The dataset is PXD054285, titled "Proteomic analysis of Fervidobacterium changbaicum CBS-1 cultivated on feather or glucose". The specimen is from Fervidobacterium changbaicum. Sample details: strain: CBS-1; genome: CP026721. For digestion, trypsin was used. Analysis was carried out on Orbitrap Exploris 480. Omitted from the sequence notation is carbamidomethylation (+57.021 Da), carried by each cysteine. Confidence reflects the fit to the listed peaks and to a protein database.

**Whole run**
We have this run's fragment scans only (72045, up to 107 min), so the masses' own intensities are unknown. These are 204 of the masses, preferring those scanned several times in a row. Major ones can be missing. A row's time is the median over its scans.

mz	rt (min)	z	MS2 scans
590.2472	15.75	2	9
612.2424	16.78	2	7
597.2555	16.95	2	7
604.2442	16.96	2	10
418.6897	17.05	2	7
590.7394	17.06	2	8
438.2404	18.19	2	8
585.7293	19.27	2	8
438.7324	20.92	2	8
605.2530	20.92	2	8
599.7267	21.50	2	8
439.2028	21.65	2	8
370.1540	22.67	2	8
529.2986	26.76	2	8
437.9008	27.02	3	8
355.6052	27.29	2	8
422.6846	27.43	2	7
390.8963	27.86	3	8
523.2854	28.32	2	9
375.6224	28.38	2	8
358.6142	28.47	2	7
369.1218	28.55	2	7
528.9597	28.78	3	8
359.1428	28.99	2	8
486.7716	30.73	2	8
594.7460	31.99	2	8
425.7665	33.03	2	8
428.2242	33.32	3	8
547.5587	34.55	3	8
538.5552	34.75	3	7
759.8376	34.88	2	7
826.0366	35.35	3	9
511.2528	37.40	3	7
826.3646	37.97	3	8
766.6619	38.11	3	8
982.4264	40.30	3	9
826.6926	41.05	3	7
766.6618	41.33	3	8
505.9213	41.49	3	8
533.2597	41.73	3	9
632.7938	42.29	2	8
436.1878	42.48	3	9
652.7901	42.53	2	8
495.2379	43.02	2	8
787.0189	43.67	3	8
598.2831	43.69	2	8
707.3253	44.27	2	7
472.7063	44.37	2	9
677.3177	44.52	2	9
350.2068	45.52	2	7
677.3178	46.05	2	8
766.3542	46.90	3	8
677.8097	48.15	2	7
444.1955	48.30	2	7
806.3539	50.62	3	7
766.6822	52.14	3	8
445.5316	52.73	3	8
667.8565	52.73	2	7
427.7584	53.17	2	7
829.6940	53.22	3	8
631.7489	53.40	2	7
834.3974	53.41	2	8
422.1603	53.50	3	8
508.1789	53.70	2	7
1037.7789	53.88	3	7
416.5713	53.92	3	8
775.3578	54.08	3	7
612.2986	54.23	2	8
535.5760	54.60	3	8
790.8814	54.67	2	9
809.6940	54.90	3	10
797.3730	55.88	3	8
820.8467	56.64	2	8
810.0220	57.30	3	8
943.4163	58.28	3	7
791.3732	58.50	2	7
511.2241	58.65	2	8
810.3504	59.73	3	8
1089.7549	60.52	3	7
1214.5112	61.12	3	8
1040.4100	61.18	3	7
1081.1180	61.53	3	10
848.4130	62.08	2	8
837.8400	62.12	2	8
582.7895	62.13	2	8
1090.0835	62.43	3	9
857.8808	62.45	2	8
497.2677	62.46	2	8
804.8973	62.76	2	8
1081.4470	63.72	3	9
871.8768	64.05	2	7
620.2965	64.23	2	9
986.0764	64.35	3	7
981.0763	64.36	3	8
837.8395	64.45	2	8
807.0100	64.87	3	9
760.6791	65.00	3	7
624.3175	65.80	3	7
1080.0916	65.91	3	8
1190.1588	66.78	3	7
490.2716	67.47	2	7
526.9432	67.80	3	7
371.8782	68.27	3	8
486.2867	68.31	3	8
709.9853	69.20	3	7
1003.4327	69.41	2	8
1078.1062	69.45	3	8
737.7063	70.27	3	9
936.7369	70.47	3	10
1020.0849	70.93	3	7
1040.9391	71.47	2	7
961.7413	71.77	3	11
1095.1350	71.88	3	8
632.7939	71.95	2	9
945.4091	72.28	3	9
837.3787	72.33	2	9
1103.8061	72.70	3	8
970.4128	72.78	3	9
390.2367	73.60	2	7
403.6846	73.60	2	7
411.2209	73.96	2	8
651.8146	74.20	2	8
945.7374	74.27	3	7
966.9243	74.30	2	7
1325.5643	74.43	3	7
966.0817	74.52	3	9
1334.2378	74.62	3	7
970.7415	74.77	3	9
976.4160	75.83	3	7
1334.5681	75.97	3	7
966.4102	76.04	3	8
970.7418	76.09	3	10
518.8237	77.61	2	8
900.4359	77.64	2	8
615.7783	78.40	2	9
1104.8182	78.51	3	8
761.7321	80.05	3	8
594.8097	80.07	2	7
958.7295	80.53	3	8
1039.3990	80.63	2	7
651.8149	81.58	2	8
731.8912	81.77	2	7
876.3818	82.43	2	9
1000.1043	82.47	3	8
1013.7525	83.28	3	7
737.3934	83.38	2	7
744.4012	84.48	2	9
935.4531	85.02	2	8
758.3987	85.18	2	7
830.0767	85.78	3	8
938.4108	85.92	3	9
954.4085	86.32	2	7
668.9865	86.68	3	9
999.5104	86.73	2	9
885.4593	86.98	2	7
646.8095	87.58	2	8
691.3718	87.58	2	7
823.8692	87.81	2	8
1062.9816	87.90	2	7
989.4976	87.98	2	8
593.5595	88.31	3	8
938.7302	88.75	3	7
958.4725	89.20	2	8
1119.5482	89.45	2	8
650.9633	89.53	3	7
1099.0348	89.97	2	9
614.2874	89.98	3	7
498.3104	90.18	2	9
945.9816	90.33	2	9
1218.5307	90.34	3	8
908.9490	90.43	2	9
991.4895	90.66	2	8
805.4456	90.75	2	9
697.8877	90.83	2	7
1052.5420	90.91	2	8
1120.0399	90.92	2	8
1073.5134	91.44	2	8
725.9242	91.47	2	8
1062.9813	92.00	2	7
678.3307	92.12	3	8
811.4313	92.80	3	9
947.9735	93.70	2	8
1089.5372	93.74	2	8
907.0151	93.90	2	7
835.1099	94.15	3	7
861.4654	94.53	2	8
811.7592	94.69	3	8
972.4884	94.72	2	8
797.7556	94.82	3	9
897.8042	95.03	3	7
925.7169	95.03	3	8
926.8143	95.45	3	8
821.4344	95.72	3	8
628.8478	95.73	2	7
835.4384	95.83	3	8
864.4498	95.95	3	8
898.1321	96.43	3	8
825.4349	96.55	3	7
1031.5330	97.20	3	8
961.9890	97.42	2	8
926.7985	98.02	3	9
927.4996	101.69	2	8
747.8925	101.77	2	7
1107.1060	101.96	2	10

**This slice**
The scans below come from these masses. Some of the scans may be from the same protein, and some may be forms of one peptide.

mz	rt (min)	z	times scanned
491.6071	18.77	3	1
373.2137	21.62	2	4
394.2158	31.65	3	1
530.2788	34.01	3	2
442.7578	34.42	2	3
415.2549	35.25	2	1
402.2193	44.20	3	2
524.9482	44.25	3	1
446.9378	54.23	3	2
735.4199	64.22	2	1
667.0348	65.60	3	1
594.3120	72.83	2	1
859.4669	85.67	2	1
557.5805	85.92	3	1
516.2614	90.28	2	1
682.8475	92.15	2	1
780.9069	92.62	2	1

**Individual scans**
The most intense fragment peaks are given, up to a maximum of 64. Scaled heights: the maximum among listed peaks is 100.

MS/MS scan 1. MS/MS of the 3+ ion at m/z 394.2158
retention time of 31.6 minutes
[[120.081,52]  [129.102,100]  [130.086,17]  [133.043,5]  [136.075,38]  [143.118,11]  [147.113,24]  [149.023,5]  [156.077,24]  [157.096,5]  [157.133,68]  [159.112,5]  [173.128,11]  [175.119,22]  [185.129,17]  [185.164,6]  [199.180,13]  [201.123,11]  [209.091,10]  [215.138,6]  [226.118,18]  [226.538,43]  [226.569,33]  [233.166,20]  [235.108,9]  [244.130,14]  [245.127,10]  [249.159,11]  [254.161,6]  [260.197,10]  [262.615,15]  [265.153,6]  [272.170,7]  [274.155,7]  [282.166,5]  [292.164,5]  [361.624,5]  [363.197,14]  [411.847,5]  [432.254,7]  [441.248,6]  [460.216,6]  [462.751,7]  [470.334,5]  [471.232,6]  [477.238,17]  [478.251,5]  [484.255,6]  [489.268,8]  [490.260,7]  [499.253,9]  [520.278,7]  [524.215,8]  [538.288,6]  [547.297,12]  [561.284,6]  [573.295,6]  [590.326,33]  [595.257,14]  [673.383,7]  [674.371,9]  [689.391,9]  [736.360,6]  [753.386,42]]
ID: ALDKYLNTSR
P(correct): 0.98
Runners-up: n/a
From: FadR family transcriptional regulator (CBS1_08780, A0ABX5QTH1)
Peaks accounted for: immonium Y (136.075); a2 (157.133); y1 (175.119); b2 (185.129); y2-NH3 (245.127); y3 (363.197); y7++ (441.248); y4-NH3 (460.216); y4 (477.238); internal-LDKY (520.278); b5-H2O (573.295); y5 (590.326); y6-NH3 (736.360); y6 (753.386)

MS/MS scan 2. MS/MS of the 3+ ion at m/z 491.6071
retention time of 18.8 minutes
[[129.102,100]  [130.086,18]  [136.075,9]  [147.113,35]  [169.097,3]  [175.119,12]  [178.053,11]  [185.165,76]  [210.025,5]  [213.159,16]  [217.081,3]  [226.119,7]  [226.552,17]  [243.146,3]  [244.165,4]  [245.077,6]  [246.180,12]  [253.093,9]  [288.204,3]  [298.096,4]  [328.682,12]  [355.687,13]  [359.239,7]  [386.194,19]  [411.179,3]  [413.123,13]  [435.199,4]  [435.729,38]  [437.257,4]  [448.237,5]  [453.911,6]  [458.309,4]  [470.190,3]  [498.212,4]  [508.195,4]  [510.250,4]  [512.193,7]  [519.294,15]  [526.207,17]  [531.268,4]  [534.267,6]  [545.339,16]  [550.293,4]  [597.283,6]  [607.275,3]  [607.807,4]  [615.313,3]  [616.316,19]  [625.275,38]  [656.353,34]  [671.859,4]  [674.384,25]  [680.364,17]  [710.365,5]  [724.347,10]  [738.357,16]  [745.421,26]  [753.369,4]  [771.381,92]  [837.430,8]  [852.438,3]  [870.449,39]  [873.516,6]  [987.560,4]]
ID: IKDENKAESVALR
P(correct): 0.99
Runners-up: n/a
From: Large ribosomal subunit protein bL17 (rplQ, A0ABX5QRJ0)
Peaks accounted for: y1 (175.119); y2 (288.204); y3 (359.239); y8++ (437.257); y12+++ (453.911); y4 (458.309); y5 (545.339); y10-NH3++ (550.293); y11-NH3++ (607.807); y11++ (616.316); y12-NH3++ (671.859); y6 (674.384); y12++ (680.364); y7 (745.421); y8 (873.516); y9 (987.560)

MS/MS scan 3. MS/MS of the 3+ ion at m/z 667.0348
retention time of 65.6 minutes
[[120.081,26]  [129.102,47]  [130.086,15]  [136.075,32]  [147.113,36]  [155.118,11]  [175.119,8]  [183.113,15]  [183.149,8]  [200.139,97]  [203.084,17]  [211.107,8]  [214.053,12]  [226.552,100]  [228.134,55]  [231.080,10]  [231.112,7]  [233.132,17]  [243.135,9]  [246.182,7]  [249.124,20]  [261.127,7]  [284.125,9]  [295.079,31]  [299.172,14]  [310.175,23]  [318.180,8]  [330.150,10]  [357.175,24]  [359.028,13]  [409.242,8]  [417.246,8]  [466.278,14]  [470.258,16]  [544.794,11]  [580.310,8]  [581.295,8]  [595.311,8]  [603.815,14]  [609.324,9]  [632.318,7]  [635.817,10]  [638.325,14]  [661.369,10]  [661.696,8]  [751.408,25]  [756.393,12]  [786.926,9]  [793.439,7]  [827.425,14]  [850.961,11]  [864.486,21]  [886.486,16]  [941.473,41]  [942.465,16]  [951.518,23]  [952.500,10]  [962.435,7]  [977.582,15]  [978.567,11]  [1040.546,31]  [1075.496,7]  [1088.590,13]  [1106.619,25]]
ID: NLAKEIIEHGTIMTTTVK
P(correct): 0.99
Runners-up: n/a
From: Large ribosomal subunit protein bL17 (rplQ, A0ABX5QRJ0)
Peaks accounted for: y1-H2O (129.102); y1-NH3 (130.086); y1 (147.113); a2 (200.139); b2-NH3 (211.107); b2 (228.134); y2 (246.182); b3 (299.172); y10++ (544.794); b11-NH3++ (595.311); y14++ (786.926); y15++ (850.961); y16++ (886.486); y9 (951.518); y10 (1088.590)
Probably mixed in: M[+15.9949]M[+15.9949]VNAFAEVYK (2+, m/z 667.81): b2 (295.079); y2 (310.175); y3 (409.242); y5 (609.324); y6 (756.393); y7 (827.425); y8 (941.473); y9 (1040.546)

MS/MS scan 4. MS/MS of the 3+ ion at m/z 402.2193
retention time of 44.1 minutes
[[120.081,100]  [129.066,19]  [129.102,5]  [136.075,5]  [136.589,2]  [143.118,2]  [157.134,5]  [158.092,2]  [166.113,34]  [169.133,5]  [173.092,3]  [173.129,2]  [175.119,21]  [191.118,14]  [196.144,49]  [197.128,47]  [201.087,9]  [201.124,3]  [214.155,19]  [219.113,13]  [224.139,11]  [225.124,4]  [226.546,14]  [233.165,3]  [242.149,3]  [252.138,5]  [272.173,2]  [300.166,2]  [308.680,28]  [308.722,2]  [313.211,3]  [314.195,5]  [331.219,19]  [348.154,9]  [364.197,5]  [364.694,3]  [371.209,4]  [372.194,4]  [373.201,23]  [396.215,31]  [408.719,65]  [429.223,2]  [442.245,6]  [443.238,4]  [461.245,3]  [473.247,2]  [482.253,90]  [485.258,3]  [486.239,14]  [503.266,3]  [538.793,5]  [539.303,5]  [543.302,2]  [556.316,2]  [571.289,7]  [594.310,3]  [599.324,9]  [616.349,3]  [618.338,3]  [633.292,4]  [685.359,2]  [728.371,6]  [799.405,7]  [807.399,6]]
ID: QIFAELGDRR
P(correct): 0.99
Runners-up: n/a
From: Large ribosomal subunit protein bL17 (rplQ, A0ABX5QRJ0)
Peaks accounted for: immonium F (120.081); y1-NH3 (158.092); y2++ (166.113); internal-AE-CO (173.092); y1 (175.119); internal-FA-CO (191.118); internal-AE (201.087); a2 (214.155); internal-FA (219.113); b2-H2O (224.139); b2-NH3 (225.124); b2 (242.149); y4++ (252.138); y5-NH3++ (300.166); y5++ (308.680); y2-H2O (313.211); y2-NH3 (314.195); y2 (331.219); internal-FAE (348.154); y6-H2O++ (364.197); b3-H2O (371.209); b3-NH3 (372.194); y6++ (373.201); precursor-H2O+++ (396.215); y7++ (408.719); y3-NH3 (429.223); b4-H2O (442.245); y8-H2O++ (473.247); y8++ (482.253); y4-H2O (485.258); y4-NH3 (486.239); y4 (503.266); y9++ (538.793); b5-H2O (571.289); y5-NH3 (599.324); y5 (616.349); b6-NH3 (685.359); y6-NH3 (728.371); y7-NH3 (799.405)

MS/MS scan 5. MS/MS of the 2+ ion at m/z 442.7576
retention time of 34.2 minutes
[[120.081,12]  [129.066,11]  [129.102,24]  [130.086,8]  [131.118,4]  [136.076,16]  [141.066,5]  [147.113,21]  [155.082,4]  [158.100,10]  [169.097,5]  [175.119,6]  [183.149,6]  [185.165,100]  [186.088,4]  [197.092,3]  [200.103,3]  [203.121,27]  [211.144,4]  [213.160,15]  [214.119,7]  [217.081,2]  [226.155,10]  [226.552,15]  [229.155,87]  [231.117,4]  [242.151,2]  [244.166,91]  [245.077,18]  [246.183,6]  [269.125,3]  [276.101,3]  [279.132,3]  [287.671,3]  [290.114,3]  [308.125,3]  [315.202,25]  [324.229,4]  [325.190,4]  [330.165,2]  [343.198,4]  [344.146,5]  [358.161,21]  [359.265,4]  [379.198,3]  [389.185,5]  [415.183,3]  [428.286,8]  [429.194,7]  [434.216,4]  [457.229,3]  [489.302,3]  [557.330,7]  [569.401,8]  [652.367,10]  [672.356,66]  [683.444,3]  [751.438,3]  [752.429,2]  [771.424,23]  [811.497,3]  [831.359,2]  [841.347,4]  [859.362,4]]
ID: LVDEIAPK
P(correct): 0.99
Runners-up: n/a
From: Large ribosomal subunit protein bL17 (rplQ, A0ABX5QRJ0)
Peaks accounted for: y1-H2O (129.102); y1-NH3 (130.086); y1 (147.113); internal-AP (169.097); a2 (185.165); b2 (213.160); internal-DE-CO (217.081); y2-H2O (226.155); y2 (244.166); internal-DE (245.077); y3 (315.202); internal-VDE (344.146); internal-DEI (358.161); y4 (428.286); internal-DEIA (429.194); b4 (457.229); y5 (557.330); y6 (672.356); y7 (771.424)

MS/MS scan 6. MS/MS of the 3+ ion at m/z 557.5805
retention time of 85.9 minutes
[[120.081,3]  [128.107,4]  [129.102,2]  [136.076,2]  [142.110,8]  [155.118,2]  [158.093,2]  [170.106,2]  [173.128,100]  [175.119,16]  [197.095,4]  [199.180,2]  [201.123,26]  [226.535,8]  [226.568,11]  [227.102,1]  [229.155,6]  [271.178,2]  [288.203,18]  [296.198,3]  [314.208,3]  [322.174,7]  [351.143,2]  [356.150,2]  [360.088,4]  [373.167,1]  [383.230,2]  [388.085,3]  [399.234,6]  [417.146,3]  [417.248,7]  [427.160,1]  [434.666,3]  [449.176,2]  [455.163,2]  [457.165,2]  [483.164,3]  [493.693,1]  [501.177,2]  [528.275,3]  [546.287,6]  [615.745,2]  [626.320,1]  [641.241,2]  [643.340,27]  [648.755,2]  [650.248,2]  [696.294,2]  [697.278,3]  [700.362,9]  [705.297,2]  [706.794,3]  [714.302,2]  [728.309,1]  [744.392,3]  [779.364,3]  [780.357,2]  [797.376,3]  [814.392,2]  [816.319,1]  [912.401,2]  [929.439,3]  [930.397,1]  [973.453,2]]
ID: not identified

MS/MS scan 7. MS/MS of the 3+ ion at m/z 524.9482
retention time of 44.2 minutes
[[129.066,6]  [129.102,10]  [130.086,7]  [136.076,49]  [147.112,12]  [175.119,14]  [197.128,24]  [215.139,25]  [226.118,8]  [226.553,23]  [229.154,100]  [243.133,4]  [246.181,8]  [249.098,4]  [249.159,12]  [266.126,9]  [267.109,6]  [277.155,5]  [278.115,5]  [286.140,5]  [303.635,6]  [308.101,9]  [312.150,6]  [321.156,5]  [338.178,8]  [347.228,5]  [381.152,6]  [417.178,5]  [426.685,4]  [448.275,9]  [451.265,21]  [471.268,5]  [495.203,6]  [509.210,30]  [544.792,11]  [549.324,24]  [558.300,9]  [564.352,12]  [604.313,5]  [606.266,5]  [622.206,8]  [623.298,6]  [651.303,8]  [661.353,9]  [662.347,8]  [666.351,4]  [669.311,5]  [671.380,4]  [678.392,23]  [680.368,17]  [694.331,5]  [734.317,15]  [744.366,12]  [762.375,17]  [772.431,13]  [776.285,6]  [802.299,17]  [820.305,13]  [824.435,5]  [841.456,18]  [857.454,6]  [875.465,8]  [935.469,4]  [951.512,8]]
Against scan 3, the neutral mass is about 426.26 Da lighter. The peaks in common include that scan's y1, y2, y9 and y10++.
ID: EIIEHGTIMTTTVK
P(correct): 0.99
Runners-up: n/a
From: Large ribosomal subunit protein bL17 (rplQ, A0ABX5QRJ0)
Peaks accounted for: y1-H2O (129.102); y1-NH3 (130.086); y1 (147.112); a2 (215.139); y2-NH3 (229.154); b2 (243.133); y2 (246.181); y3 (347.228); y4 (448.275); y10++ (544.792); y5 (549.324); b5-H2O (604.313); y6-H2O (662.347); y6 (680.368); b7-H2O (762.375); b8-H2O (875.465); y9 (951.512)

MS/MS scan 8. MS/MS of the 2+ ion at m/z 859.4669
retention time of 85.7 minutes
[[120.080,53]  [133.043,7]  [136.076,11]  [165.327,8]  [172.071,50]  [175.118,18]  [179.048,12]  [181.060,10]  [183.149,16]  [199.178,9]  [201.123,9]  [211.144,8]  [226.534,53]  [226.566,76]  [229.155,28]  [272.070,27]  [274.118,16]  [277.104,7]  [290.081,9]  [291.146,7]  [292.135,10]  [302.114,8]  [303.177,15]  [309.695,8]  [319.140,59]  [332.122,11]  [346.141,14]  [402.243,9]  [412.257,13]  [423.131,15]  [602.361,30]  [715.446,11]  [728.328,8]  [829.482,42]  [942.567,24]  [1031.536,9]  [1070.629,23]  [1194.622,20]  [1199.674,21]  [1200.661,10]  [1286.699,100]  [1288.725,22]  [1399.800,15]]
ID: GNFISEQLNLSIVQR
P(correct): 0.99
Runners-up: n/a
From: FadR family transcriptional regulator (CBS1_08780, A0ABX5QTH1)
Peaks accounted for: immonium F (120.080); b2 (172.071); y1 (175.118); internal-IS (201.123); a3 (291.146); b3-NH3 (302.114); y2 (303.177); b3 (319.140); y3 (402.243); y5 (602.361); y6 (715.446); y7 (829.482); y8 (942.567); y9 (1070.629); y10 (1199.674); y11 (1286.699); y12 (1399.800)

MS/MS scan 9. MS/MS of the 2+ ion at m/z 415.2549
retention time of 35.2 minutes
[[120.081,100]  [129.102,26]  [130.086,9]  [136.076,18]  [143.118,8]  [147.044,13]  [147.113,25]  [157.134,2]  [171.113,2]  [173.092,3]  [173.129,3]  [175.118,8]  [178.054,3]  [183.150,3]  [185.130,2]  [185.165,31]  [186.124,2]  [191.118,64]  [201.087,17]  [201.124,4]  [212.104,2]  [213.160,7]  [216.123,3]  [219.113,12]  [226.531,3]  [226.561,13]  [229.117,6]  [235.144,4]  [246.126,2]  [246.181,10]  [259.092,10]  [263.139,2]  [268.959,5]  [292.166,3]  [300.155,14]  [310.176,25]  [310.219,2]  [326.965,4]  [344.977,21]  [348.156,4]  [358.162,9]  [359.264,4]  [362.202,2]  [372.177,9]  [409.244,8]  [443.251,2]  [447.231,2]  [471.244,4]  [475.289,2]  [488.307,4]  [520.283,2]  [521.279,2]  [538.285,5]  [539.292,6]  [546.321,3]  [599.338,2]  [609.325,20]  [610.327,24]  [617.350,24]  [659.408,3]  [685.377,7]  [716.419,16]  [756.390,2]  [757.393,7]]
ID: IVEEIVK
P(correct): 0.99
Runners-up: n/a
From: FadR family transcriptional regulator (CBS1_08780, A0ABX5QTH1)
Peaks accounted for: y1-H2O (129.102); y1-NH3 (130.086); y1 (147.113); a2 (185.165); b2 (213.160); y2 (246.181); internal-VEE (358.162); y3 (359.264); internal-EEI (372.177); a4 (443.251); b4 (471.244); y4 (488.307); y5-H2O (599.338); y5 (617.350); y6 (716.419)

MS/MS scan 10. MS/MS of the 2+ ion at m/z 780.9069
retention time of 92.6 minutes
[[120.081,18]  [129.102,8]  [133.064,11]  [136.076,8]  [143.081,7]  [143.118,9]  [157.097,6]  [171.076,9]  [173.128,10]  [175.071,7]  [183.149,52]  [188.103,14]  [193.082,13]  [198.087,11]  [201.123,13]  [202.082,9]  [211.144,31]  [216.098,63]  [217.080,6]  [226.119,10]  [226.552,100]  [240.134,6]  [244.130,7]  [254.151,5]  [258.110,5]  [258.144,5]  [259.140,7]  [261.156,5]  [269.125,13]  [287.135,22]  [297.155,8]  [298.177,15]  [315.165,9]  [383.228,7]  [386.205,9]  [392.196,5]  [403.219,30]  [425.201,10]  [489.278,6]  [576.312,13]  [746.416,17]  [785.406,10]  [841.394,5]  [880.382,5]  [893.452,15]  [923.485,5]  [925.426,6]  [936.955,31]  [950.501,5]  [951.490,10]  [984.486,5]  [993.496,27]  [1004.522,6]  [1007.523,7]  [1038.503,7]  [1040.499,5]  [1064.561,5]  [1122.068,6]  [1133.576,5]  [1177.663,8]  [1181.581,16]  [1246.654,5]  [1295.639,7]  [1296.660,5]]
ID: NSILESLQNAVMNK
P(correct): 0.90
Runners-up: n/a
From: FadR family transcriptional regulator (CBS1_08780, A0ABX5QTH1)
Peaks accounted for: y1-H2O (129.102); b2 (202.082); y2-NH3 (244.130); y2 (261.156); b3-H2O (297.155); b3 (315.165); y3 (392.196); y9 (1004.522); y10 (1133.576); y11 (1246.654)

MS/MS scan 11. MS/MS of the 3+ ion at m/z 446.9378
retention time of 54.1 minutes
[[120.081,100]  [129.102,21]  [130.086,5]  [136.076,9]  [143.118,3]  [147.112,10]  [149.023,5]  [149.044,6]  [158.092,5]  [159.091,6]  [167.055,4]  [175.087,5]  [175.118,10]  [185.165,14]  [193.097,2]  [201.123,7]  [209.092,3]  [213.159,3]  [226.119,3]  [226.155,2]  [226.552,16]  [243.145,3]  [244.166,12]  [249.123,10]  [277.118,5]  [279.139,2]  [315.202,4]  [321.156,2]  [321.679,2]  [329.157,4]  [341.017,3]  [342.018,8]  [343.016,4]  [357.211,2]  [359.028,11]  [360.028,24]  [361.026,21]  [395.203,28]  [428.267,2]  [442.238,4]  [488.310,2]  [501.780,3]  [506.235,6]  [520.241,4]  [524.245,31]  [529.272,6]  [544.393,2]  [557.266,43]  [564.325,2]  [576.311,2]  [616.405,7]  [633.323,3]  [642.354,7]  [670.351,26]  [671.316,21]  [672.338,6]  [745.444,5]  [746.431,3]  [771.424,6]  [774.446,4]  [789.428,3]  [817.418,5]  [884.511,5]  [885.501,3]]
Compared with scan 5, the neutral mass is about 454.29 Da heavier. Recurring here: that scan's b2, y1, y2, y3 and y7.
ID: LVNKLVDEIAPK
P(correct): 0.90
Runners-up: n/a
From: Large ribosomal subunit protein bL17 (rplQ, A0ABX5QRJ0)
Peaks accounted for: y1-H2O (129.102); y1-NH3 (130.086); y1 (147.112); a2 (185.165); b2 (213.159); y2-H2O (226.155); y2 (244.166); y3 (315.202); y7 (771.424); y8 (884.511)

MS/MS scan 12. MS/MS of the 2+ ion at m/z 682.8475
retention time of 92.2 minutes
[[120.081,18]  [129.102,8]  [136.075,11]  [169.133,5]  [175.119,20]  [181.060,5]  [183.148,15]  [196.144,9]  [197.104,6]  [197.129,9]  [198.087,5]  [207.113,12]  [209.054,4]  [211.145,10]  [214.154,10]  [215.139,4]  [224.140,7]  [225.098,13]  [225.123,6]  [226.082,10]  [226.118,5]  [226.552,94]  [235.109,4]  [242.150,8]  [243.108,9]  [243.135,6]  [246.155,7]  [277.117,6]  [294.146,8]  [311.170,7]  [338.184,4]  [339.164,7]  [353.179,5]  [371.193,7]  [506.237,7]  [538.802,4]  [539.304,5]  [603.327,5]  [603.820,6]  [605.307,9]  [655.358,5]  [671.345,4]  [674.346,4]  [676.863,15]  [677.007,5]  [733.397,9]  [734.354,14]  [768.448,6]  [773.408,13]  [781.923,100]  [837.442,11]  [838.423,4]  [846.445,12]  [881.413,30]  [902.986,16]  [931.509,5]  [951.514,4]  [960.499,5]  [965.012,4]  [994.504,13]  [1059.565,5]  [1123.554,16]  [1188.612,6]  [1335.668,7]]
ID: QLEIFEVMEAR
P(correct): 0.99
Runners-up: n/a
From: FadR family transcriptional regulator (CBS1_08780, A0ABX5QTH1)
Peaks accounted for: immonium F (120.081); y1 (175.119); a2 (214.154); b2-H2O (224.140); b2-NH3 (225.123); b2 (242.150); y2 (246.155); b3-H2O (353.179); b3 (371.193); y4 (506.237); y5 (605.307); precursor-NH3++ (674.346); y6 (734.354); y7 (881.413); y8 (994.504); y9 (1123.554)

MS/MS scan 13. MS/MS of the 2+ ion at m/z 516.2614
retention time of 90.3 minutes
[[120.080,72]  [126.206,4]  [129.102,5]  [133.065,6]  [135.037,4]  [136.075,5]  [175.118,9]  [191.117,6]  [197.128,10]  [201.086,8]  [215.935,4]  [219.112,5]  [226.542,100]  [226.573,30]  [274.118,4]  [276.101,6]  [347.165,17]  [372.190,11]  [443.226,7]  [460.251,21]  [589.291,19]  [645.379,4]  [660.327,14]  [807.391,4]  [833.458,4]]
ID: [-17.0265]-QIFAELGDR
P(correct): 0.99
Runners-up: n/a
From: Large ribosomal subunit protein bL17 (rplQ, A0ABX5QRJ0)
Peaks accounted for: immonium F (120.080); y1 (175.118); internal-FA-CO (191.117); a2 (197.128); internal-AE (201.086); internal-FA (219.112); y3 (347.165); b3 (372.190); b4 (443.226); y4 (460.251); y5 (589.291); y6 (660.327); y7 (807.391)

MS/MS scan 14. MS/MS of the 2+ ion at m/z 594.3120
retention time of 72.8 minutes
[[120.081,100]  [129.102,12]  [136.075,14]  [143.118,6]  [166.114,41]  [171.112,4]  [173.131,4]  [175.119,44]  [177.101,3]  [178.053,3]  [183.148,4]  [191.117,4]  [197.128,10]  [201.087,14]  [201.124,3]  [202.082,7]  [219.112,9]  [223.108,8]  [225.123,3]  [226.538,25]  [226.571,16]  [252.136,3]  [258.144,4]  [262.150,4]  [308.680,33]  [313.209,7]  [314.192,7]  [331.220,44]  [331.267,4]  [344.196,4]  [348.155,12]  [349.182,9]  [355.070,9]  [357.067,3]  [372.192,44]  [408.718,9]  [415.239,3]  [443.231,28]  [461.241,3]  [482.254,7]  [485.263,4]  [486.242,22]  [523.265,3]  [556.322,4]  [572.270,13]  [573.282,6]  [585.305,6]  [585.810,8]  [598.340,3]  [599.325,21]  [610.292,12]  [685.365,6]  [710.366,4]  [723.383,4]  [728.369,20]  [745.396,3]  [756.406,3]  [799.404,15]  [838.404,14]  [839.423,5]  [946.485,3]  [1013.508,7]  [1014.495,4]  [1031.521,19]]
Compared with scan 4, the neutral mass is about 17.03 Da lighter. Shared peaks include scan 4's y1, y2, y5++, y7++ and y8++. Shifted by that mass: scan 4's b2 to 225.123.
ID: [-17.0265]-QIFAELGDRR
P(correct): 0.99
Runners-up: n/a
From: Large ribosomal subunit protein bL17 (rplQ, A0ABX5QRJ0)
Peaks accounted for: immonium F (120.081); internal-LG-CO (143.118); internal-LG (171.112); y1 (175.119); internal-FA-CO (191.117); a2 (197.128); internal-AE (201.087); internal-FA (219.112); b2 (225.123); y5++ (308.680); y2-H2O (313.209); y2-NH3 (314.192); y2 (331.220); a3 (344.196); internal-FAE (348.155); b3 (372.192); y7++ (408.718); b4 (443.231); internal-IFAE (461.241); y8++ (482.254); y4-H2O (485.263); y4-NH3 (486.242); b5 (572.270); precursor-H2O++ (585.305); precursor-H2O++ M+1 (585.810); y5-H2O (598.340); y5-NH3 (599.325); y6-NH3 (728.369); y6 (745.396); y7-NH3 (799.404); b9 (1013.508)

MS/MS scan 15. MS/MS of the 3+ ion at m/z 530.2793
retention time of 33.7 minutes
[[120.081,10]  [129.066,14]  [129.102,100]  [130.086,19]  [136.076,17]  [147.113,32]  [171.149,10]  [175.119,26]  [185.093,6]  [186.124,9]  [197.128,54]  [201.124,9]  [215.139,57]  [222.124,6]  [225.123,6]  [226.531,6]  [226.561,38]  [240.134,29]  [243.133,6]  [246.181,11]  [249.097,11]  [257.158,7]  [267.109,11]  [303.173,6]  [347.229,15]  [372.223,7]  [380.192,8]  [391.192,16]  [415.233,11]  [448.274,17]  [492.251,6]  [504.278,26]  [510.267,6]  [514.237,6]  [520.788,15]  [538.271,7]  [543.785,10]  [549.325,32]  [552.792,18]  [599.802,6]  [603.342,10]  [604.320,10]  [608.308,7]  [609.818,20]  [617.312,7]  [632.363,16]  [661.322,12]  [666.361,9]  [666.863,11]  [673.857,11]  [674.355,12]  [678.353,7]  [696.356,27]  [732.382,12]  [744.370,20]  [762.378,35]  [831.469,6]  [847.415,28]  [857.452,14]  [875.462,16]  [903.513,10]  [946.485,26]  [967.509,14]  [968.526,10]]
Compared with scan 7, the neutral mass is about 15.99 Da heavier. Recurring here: that scan's b2, y1, y2, y3, y4 and y5. Moved by the same mass, divided by the ion's charge: scan 7's y6 to 696.356, y9 to 967.509, y10++ to 552.792.
ID: EIIEHGTIM[+15.9949]TTTVK
P(correct): 0.99
Runners-up: n/a
From: Large ribosomal subunit protein bL17 (rplQ, A0ABX5QRJ0)
Peaks accounted for: y1-H2O (129.102); y1-NH3 (130.086); y1 (147.113); a2 (215.139); b2-H2O (225.123); b2 (243.133); y2 (246.181); y3 (347.229); internal-IEH (380.192); y4 (448.274); y10-CH4SO++ (520.788); y10-H2O++ (543.785); y5 (549.325); y10++ (552.792); b5-H2O (604.320); y11-H2O++ (608.308); y11++ (617.312); y6-CH4SO (632.363); b6-H2O (661.322); y12++ (673.857); y12++ M+1 (674.355); y6-H2O (678.353); y6 (696.356); b7-H2O (762.378); b8-H2O (875.462); y9-CH4SO (903.513); y9 (967.509)
Probably mixed in: EKISGKVDEVITDR (3+, m/z 530.29): y1 (175.119); y3 (391.192); y4 (504.278); y5 (603.342); y7 (847.415); y8 (946.485)

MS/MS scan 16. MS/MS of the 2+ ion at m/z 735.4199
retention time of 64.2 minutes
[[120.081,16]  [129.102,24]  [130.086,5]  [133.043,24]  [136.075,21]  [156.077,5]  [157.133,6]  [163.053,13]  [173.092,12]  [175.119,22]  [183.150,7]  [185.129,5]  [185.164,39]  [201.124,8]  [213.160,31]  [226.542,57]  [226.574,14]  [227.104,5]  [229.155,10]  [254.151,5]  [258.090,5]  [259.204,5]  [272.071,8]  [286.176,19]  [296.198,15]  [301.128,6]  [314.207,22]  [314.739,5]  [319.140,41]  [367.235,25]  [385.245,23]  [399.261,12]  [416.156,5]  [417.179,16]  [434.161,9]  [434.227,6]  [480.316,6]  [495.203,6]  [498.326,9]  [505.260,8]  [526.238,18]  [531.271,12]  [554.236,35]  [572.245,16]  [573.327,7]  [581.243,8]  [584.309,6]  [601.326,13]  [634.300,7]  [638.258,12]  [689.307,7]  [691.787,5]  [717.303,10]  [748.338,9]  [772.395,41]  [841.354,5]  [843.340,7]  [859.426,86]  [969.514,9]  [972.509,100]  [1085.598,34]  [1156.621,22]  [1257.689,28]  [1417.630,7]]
ID: IVTAIISGNPELSR
P(correct): 0.99
Runners-up: n/a
From: FadR family transcriptional regulator (CBS1_08780, A0ABX5QTH1)
Peaks accounted for: internal-AI-CO (157.133); internal-TA (173.092); y1 (175.119); internal-AI (185.129); a2 (185.164); internal-VT (201.124); b2 (213.160); internal-PE (227.104); internal-TAI (286.176); b3-H2O (296.198); b3 (314.207); b4-H2O (367.235); b4 (385.245); internal-TAII (399.261); b5-H2O (480.316); b5 (498.326); y5-NH3 (584.309); y5 (601.326); y7 (772.395); y8 (859.426); y9 (972.509); y10 (1085.598); y11 (1156.621); y12 (1257.689)

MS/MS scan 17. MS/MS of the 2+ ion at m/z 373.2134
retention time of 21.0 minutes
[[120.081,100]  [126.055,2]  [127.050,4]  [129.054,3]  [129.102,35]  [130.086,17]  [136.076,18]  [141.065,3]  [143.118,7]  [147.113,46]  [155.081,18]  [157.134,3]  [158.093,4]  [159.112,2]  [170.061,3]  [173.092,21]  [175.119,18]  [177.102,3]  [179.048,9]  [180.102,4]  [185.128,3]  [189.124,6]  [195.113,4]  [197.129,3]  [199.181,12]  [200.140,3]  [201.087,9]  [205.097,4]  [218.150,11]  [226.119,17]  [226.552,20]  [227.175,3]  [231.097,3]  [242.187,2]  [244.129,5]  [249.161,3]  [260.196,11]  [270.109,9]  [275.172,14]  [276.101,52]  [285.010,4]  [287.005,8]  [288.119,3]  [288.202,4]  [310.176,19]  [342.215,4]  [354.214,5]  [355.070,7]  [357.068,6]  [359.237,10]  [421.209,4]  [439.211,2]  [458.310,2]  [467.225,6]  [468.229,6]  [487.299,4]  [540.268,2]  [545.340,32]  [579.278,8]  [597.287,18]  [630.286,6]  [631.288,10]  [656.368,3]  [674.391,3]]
Against scan 2, this peptide measures about 727.39 Da lighter. The peaks in common include scan 2's y1, y2, y3, y4 and y5.
ID: AESVALR
P(correct): 0.99
Runners-up: n/a
From: Large ribosomal subunit protein bL17 (rplQ, A0ABX5QRJ0)
Peaks accounted for: y1-NH3 (158.093); a2 (173.092); y1 (175.119); b2 (201.087); b3-H2O (270.109); b3 (288.119); y2 (288.202); y3-NH3 (342.215); y3 (359.237); y4 (458.310); y5 (545.340); y6-H2O (656.368)

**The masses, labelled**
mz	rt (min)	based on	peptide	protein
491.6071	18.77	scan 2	IKDENKAESVALR	rplQ
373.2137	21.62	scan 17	AESVALR	rplQ
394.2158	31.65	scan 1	ALDKYLNTSR	FadR family transcriptional regulator (A0ABX5QTH1)
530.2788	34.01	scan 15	EIIEHGTIM[+15.9949]TTTVK	rplQ
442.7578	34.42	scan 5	LVDEIAPK	rplQ
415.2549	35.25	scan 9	IVEEIVK	FadR family transcriptional regulator (A0ABX5QTH1)
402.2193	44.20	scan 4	QIFAELGDRR	rplQ
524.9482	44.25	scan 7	EIIEHGTIMTTTVK	rplQ
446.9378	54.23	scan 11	LVNKLVDEIAPK	rplQ
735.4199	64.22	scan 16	IVTAIISGNPELSR	FadR family transcriptional regulator (A0ABX5QTH1)
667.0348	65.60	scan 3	NLAKEIIEHGTIMTTTVK	rplQ
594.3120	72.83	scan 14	[-17.0265]-QIFAELGDRR	rplQ
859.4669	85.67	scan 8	GNFISEQLNLSIVQR	FadR family transcriptional regulator (A0ABX5QTH1)
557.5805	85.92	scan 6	no label	-
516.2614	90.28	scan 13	[-17.0265]-QIFAELGDR	rplQ
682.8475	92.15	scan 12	QLEIFEVMEAR	FadR family transcriptional regulator (A0ABX5QTH1)
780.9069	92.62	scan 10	NSILESLQNAVMNK	FadR family transcriptional regulator (A0ABX5QTH1)

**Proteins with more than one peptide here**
- Scans 1, 8, 9, 10, 12 and 16: 6 peptides of FadR family transcriptional regulator (CBS1_08780, A0ABX5QTH1). These scans cover residues 17-23, 73-87, 97-107, 133-142, 164-177 and 202-215 of its 254 residues.
- Scans 2, 3, 4, 5, 7, 11, 13, 14, 15 and 17: 8 peptides of Large ribosomal subunit protein bL17 (rplQ, A0ABX5QRJ0). These scans cover residues 23-40, 61-73 and 75-96 of its 128 residues.